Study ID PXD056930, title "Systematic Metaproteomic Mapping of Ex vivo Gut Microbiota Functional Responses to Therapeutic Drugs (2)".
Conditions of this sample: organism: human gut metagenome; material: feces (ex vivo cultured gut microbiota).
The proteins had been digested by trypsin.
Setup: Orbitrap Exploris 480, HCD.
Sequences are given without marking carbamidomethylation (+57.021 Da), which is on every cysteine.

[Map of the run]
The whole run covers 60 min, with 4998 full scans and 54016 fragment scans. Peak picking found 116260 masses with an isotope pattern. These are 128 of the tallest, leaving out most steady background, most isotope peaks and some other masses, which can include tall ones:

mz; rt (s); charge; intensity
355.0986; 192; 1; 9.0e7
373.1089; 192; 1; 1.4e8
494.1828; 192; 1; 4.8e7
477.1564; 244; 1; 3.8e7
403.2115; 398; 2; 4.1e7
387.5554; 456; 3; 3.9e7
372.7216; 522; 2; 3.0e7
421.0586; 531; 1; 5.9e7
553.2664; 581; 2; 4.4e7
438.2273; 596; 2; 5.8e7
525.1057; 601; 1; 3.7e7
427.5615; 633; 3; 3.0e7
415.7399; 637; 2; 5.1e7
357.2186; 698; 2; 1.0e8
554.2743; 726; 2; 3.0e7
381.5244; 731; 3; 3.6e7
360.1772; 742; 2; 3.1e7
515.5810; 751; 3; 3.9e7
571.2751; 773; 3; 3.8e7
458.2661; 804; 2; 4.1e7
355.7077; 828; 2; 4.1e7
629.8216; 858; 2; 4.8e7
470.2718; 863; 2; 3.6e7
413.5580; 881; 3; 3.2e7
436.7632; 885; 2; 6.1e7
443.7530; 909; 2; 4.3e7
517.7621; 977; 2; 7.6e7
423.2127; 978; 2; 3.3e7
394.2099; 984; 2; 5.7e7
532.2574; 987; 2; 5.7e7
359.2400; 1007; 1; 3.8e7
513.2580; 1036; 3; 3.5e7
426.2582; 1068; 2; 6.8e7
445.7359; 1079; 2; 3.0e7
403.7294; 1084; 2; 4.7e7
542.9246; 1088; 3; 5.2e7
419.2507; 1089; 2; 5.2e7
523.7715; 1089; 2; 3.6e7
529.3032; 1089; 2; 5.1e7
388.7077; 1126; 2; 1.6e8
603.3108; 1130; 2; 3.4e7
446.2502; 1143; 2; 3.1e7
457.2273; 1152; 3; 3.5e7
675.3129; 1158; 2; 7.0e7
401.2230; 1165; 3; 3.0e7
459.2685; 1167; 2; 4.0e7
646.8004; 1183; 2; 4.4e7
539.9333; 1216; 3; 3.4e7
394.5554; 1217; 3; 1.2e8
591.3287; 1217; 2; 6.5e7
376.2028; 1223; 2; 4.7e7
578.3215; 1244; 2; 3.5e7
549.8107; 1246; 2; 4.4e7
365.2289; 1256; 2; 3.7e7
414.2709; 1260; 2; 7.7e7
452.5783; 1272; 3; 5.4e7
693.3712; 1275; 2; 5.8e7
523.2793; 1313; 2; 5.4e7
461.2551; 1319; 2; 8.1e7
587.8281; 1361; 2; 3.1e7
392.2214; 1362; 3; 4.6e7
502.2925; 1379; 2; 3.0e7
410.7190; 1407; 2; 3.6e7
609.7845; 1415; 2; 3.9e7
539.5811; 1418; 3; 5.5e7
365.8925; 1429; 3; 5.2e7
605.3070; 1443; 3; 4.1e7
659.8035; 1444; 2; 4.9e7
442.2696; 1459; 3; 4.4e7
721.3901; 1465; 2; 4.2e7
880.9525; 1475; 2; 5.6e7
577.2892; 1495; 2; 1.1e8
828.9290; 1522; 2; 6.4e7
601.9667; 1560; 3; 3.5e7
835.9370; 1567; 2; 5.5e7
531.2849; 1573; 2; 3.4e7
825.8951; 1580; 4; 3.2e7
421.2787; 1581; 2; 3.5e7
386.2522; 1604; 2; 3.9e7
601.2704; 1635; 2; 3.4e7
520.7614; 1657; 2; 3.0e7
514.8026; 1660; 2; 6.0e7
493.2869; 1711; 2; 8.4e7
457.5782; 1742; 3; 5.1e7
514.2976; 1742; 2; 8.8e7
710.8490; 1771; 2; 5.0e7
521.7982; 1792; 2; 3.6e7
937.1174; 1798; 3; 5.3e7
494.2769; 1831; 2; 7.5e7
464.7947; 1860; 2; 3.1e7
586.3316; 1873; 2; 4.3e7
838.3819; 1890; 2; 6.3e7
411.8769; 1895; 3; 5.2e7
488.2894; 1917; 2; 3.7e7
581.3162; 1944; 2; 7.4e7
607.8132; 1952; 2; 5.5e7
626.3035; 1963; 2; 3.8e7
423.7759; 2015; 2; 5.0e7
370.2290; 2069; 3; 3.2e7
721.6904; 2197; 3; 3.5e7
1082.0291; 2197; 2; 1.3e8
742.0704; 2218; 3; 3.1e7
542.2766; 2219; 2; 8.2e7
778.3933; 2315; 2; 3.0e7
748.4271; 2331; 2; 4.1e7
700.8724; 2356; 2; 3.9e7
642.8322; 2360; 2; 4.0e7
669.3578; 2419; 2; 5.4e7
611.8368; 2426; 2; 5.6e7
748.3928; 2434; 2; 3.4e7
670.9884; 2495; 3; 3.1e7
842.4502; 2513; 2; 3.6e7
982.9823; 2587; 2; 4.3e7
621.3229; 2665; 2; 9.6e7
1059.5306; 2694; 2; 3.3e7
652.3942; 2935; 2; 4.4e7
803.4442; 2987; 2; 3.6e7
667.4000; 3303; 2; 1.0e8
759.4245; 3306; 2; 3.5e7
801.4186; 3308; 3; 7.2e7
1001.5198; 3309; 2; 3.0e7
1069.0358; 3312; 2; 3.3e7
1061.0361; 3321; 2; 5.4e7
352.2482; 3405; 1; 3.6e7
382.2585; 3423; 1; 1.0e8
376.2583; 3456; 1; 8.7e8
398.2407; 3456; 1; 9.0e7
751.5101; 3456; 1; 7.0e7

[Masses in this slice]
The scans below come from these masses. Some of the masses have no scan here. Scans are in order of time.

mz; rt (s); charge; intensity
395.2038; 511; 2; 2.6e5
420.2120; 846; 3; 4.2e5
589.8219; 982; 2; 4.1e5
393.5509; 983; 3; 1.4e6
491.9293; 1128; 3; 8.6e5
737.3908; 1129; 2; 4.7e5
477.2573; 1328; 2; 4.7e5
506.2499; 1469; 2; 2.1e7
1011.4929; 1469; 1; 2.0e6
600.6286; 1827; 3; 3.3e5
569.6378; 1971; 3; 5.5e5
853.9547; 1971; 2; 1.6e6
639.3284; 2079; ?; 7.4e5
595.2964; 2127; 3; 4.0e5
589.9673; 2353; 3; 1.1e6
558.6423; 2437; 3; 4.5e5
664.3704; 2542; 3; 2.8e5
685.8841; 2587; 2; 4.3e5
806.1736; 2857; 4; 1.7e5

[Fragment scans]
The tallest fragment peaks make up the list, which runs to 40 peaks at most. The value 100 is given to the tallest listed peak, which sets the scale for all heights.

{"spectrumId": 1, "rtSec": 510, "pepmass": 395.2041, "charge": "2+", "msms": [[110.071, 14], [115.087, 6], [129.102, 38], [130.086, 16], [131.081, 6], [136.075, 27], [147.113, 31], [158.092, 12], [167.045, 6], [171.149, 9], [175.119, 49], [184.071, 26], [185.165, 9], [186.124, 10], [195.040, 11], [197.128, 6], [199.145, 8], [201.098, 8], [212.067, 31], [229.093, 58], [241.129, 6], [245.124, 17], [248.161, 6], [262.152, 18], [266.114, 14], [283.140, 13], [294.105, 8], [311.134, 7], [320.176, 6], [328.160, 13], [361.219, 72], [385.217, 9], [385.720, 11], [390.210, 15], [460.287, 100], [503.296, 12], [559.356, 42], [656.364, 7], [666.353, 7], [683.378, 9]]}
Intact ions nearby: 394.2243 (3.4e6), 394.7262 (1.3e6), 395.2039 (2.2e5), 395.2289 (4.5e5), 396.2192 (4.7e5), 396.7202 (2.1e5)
Peak assignments: none
Putative peptide: no confident match

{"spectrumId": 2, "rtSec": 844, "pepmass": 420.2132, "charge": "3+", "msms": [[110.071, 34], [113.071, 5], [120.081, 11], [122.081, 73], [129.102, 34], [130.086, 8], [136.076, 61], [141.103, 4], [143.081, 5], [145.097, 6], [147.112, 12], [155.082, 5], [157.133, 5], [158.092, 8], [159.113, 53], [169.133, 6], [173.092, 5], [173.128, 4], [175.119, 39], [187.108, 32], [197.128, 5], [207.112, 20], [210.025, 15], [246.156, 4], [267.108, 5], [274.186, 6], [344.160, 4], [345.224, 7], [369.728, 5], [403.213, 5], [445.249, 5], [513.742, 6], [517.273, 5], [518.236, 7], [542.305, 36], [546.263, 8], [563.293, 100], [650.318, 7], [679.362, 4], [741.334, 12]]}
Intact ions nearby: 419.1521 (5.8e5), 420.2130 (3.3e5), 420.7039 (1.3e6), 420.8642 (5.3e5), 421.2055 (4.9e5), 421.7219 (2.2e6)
Peak assignments:
Y immonium: 136.076
y1-NH3: 158.092
y1: 175.119
y3: 403.213
y4: 518.236
Putative peptide: KYTGYKDMPR, probability 90%

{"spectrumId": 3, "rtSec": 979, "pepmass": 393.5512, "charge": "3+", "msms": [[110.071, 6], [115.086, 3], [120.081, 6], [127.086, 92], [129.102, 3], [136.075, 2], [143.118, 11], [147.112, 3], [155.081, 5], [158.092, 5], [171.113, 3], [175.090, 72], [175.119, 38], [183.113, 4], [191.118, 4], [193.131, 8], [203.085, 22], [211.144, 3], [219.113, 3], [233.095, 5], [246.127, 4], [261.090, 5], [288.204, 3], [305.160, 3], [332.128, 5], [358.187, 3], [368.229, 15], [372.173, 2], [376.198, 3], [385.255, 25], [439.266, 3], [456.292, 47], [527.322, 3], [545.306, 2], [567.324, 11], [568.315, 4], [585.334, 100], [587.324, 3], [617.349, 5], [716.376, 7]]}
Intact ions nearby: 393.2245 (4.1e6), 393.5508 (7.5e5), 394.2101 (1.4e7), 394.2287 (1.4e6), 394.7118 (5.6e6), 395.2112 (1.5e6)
Peak assignments:
H immonium: 110.071
y1-NH3: 158.092
y1: 175.119
y6: 587.324
Putative peptide: QVGLGHGNLGAR, probability 60%; something unlisted, probability 40%

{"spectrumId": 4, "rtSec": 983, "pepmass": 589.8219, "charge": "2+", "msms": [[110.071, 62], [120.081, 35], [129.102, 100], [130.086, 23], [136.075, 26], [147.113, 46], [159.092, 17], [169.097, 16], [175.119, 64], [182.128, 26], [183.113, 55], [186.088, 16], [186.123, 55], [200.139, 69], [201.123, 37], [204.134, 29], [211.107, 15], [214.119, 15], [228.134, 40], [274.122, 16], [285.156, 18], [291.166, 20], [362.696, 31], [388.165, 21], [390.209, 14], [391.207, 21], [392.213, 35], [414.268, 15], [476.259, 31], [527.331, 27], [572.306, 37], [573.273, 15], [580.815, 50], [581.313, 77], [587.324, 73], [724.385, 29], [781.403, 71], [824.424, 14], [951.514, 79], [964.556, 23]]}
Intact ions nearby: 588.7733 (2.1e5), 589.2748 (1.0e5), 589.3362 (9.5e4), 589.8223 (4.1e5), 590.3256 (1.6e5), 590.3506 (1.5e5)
Peak assignments:
H immonium: 110.071
y1: 175.119
a2: 200.139
b2-NH3: 211.107
b2: 228.134
b3: 285.156
y7 2+: 362.696
y8 2+: 391.207
y10 2+: 476.259
prec-H2O 2+: 580.815
prec-NH3 2+: 581.313
y6: 587.324
y7: 724.385
y8: 781.403
y10: 951.514
Putative peptide: QVGLGHGNLGAR, probability 99%

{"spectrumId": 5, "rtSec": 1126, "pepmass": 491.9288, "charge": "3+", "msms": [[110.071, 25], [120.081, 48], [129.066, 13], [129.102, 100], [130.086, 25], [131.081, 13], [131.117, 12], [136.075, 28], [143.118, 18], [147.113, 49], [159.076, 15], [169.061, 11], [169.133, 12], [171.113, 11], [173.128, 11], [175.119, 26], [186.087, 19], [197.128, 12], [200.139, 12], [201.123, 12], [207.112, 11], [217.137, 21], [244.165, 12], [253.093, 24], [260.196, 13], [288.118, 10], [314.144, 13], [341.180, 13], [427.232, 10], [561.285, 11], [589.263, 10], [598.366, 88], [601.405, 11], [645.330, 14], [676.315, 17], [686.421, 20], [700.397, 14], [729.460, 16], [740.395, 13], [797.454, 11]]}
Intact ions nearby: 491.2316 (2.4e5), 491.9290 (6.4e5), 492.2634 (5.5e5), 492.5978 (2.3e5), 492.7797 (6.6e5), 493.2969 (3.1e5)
Peak assignments:
y1-H2O: 129.102
y1-NH3: 130.086
y1: 147.113
b2: 200.139
y2: 260.196
b5: 589.263
y6: 686.421
y7-NH3: 797.454
Putative peptide: AKEMEAQGQQLIK, probability 90%

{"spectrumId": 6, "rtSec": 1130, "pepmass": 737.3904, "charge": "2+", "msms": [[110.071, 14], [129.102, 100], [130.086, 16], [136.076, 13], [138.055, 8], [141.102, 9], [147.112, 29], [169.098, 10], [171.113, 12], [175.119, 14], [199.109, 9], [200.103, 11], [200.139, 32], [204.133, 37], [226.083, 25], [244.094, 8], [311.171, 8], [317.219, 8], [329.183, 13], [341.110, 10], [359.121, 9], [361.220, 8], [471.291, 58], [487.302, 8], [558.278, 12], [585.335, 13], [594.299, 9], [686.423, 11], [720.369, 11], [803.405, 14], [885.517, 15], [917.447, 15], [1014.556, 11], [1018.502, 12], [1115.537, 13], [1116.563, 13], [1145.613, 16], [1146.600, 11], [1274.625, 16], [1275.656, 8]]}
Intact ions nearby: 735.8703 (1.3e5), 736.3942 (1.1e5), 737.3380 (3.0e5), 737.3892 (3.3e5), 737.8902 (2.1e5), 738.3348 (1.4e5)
The same neutral mass as scan 5, in a different charge state and at about the same time. Recurring here: scan 5's b2, y1 and y6.
Peak assignments:
y1-H2O: 129.102
y1-NH3: 130.086
y1: 147.112
b2: 200.139
b3-H2O: 311.171
b3: 329.183
y6: 686.423
y8: 885.517
y9: 1014.556
y10: 1145.613
y11: 1274.625
Putative peptide: AKEMEAQGQQLIK, probability 99%

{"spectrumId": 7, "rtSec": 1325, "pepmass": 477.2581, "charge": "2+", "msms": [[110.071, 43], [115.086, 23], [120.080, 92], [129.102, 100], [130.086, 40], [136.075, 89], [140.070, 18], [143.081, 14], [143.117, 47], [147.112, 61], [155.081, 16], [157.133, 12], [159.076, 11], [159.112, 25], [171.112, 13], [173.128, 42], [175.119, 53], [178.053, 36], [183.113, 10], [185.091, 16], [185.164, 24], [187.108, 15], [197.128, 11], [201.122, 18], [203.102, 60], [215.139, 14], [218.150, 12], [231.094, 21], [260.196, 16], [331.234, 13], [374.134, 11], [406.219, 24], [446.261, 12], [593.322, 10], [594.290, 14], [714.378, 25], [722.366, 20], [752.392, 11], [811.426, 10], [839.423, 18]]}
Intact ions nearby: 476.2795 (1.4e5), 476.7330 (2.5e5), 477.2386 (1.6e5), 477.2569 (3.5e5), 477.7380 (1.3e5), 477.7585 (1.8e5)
Peak assignments:
a2: 115.086
y1-H2O: 129.102
y1-NH3: 130.086
Y immonium: 136.075
b2: 143.081
y1: 147.112
y2-NH3: 201.122
y2: 218.150
y3: 331.234
y7 2+: 406.219
internal PGYYL: 594.290
y6: 714.378
y7: 811.426
Putative peptide: AAPGYYLAK, probability 99%

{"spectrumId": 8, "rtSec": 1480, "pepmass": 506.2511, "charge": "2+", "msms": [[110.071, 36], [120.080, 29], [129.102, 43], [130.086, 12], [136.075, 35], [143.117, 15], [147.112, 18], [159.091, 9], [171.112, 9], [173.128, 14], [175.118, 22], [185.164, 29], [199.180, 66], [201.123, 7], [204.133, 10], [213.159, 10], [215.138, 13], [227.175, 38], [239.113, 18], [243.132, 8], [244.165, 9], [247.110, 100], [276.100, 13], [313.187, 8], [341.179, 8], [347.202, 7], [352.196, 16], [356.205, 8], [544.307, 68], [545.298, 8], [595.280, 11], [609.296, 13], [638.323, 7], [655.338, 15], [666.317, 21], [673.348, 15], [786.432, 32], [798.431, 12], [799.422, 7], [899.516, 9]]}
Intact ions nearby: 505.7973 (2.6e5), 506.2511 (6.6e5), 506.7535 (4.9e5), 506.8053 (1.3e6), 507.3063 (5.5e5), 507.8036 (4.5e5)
Peak assignments:
H immonium: 110.071
b2: 239.113
y2: 247.110
b3: 352.196
b5: 595.280
a6: 638.323
b6: 666.317
Putative peptide: THLQDAVPM, probability 99%

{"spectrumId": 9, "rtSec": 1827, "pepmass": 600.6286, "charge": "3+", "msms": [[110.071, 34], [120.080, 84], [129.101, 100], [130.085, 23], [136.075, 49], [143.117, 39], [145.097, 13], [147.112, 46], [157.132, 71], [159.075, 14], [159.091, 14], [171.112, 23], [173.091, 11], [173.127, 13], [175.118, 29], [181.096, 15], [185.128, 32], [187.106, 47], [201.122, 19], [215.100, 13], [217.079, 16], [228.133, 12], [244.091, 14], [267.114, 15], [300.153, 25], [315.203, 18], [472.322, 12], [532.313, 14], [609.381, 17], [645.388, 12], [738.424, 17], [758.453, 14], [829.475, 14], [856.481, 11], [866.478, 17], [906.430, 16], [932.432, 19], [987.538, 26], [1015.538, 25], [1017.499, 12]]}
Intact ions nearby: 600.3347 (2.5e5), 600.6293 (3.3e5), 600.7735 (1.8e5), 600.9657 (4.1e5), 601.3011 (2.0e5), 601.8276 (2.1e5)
Peak assignments:
H immonium: 110.071
y1: 175.118
b2-CH4SO: 181.096
y4: 472.322
y5: 609.381
y6: 738.424
y7: 866.478
Putative peptide: M[Oxidation]PGM[Oxidation]SGLEVQEHLLAR, probability 90%

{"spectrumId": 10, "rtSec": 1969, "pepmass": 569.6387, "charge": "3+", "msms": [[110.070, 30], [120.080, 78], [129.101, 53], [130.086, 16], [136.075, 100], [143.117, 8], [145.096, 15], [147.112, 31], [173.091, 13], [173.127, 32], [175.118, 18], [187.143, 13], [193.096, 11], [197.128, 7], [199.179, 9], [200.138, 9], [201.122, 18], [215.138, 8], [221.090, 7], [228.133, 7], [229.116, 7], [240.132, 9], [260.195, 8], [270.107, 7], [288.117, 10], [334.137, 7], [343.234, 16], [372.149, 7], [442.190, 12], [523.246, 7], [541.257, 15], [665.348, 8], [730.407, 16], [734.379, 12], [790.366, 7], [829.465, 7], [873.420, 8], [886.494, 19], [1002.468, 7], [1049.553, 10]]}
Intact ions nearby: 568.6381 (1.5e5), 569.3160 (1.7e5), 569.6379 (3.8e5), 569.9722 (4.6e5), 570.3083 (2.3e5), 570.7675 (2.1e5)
Peak assignments:
y1-H2O: 129.101
y1-NH3: 130.086
Y immonium: 136.075
a2: 145.096
y1: 147.112
b2: 173.091
internal TV-CO: 173.127
internal YG-CO: 193.096
internal TV: 201.122
internal YG: 221.090
internal EV: 229.116
y2: 260.195
b3-H2O: 270.107
b3: 288.117
internal NQE: 372.149
b5-H2O: 442.190
b6-H2O: 541.257
y6: 730.407
y7: 829.465
y8: 886.494
y9: 1049.553
Putative peptide: TADATVVYGVNQEVLK, probability 99%

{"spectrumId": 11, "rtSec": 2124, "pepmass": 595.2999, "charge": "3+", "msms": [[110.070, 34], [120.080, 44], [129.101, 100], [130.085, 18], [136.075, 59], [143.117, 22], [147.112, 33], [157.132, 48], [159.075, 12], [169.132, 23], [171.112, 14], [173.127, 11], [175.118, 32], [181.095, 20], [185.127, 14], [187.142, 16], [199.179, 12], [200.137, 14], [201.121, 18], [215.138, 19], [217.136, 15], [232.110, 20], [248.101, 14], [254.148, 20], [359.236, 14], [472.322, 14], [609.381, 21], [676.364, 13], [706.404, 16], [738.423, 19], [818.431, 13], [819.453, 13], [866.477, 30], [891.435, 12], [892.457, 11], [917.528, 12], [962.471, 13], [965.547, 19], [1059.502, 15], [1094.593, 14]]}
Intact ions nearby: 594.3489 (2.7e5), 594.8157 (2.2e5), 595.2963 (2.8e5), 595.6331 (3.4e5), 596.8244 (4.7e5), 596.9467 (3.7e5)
Relative to scan 9, this peptide measures about 15.99 Da lighter. The peaks in common include that scan's y1, y4, y5, y6 and y7.
Peak assignments:
H immonium: 110.070
y1: 175.118
b2-CH4SO: 181.095
y3: 359.236
y4: 472.322
y5: 609.381
y12 2+: 676.364
y6: 738.423
y7: 866.477
y8: 965.547
y9: 1094.593
Putative peptide: M[Oxidation]PGMSGLEVQEHLLAR, probability 50%; MPGM[Oxidation]SGLEVQEHLLAR, probability 50%
Localization is not certain.

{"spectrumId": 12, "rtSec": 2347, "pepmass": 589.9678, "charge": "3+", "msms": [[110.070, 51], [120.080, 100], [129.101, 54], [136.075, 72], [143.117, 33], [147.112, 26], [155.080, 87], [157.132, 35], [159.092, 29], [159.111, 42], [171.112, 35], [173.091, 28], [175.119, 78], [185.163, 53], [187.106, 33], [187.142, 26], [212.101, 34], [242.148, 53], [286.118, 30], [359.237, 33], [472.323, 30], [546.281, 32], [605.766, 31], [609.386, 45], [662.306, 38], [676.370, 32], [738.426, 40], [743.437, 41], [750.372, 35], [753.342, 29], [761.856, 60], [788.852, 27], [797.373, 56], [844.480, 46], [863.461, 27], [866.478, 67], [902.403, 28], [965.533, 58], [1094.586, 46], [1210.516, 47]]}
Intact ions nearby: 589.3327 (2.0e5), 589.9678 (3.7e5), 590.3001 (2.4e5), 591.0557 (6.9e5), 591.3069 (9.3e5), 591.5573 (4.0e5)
Relative to scan 9, the neutral mass is about 31.98 Da lighter. Shared peaks include scan 9's y1, y4, y5, y6 and y7.
Peak assignments:
H immonium: 110.070
y1: 175.119
b3: 286.118
y3: 359.237
y4: 472.323
y15 3+: 546.281
y5: 609.386
y12 2+: 676.370
y6: 738.426
y7: 866.478
b9: 902.403
y9: 1094.586
Putative peptide: MPGMSGLEVQEHLLAR, probability 99%

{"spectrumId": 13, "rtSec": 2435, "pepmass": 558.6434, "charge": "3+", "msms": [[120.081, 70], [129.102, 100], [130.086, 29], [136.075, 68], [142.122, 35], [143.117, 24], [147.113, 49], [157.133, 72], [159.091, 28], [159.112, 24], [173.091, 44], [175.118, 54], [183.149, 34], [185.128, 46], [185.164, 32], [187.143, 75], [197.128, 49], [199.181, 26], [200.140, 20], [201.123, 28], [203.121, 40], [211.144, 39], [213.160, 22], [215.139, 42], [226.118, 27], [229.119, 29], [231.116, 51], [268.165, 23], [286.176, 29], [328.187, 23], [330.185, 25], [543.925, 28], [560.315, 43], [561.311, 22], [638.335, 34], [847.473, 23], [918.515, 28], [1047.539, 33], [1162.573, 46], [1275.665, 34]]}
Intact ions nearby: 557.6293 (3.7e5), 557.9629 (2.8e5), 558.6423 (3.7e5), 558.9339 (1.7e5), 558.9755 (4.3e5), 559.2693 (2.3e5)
Peak assignments:
y1-H2O: 129.102
y1-NH3: 130.086
y1: 147.113
W immonium: 159.091
y3 2+: 159.112
a2: 187.143
b2-H2O: 197.128
b2: 215.139
b3-H2O: 268.165
b3: 286.176
y11 2+: 638.335
y7: 847.473
y8: 918.515
y9: 1047.539
y10: 1162.573
y11: 1275.665
Putative peptide: ITAILDEATDKWGIK, probability 99%

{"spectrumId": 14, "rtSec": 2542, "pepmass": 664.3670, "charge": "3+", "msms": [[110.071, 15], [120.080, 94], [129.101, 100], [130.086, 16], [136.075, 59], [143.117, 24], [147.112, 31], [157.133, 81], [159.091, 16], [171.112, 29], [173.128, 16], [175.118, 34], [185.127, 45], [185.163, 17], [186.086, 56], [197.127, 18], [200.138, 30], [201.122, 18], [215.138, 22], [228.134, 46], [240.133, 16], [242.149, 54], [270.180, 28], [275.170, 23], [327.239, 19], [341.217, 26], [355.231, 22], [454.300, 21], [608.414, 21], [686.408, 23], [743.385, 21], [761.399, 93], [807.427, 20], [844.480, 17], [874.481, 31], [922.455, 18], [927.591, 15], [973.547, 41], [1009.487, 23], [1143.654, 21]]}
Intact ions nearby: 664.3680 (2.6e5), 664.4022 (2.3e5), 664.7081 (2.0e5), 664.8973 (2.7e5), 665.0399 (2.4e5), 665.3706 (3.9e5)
Peak assignments:
F immonium: 120.080
y1-H2O: 129.101
y1-NH3: 130.086
y1: 147.112
y3: 275.170
b6: 608.414
y9: 807.427
y10: 922.455
y11: 1009.487
Putative peptide: VKAPVIVQFSN[Deamidated]GGASFIAGK, probability 90%

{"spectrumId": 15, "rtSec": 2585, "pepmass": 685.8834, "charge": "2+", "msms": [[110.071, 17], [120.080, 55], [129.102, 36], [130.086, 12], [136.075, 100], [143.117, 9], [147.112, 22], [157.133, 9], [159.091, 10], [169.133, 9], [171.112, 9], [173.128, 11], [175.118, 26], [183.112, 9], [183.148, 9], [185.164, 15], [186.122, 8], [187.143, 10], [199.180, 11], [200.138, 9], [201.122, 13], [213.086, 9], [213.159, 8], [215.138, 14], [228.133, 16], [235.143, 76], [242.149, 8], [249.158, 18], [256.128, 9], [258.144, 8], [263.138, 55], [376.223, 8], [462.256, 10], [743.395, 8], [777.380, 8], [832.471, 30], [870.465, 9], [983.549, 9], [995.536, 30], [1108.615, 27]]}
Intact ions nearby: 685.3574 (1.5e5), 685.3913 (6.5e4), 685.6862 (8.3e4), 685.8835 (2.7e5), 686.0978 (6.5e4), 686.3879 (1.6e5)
Peak assignments:
y1-H2O: 129.102
y1-NH3: 130.086
Y immonium: 136.075
y1: 147.112
internal SL-CO: 173.128
internal SL-H2O: 183.112
internal VL-CO: 185.164
internal SL: 201.122
internal VL: 213.159
a2: 235.143
internal GSL: 258.144
b2: 263.138
b3: 376.223
y4: 462.256
y8: 832.471
y9: 995.536
y10: 1108.615
Putative peptide: YVLYGSLIDTVK, probability 90%

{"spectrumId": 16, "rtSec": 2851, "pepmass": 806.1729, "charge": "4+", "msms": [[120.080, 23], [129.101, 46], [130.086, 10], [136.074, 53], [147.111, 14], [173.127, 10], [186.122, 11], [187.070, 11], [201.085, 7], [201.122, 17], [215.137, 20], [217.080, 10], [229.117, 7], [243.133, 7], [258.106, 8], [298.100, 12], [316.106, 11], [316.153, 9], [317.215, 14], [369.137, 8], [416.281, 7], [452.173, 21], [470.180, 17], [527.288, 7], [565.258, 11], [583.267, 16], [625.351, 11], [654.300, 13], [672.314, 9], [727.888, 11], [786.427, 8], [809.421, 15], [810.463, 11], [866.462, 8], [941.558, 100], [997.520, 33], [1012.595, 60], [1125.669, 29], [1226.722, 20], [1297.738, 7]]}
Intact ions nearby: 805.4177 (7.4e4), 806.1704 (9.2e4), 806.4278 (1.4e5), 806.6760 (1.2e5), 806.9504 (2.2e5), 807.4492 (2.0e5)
Peak assignments: none
Putative peptide: no peptide assigned

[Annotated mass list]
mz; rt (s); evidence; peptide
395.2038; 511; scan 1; unknown
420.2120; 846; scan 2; KYTGYKDMPR
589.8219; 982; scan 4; QVGLGHGNLGAR
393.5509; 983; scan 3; QVGLGHGNLGAR (uncertain)
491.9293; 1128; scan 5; AKEMEAQGQQLIK
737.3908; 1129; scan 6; AKEMEAQGQQLIK
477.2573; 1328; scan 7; AAPGYYLAK
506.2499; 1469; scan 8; THLQDAVPM
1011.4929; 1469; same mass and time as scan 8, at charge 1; THLQDAVPM
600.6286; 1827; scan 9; M[Oxidation]PGM[Oxidation]SGLEVQEHLLAR
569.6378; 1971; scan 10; TADATVVYGVNQEVLK
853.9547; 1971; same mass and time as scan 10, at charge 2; TADATVVYGVNQEVLK
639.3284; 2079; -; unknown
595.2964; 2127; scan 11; M[Oxidation]PGMSGLEVQEHLLAR (site uncertain)
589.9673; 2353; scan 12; MPGMSGLEVQEHLLAR
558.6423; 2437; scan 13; ITAILDEATDKWGIK
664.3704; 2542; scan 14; VKAPVIVQFSN[Deamidated]GGASFIAGK
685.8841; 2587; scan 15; YVLYGSLIDTVK
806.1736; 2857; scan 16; unknown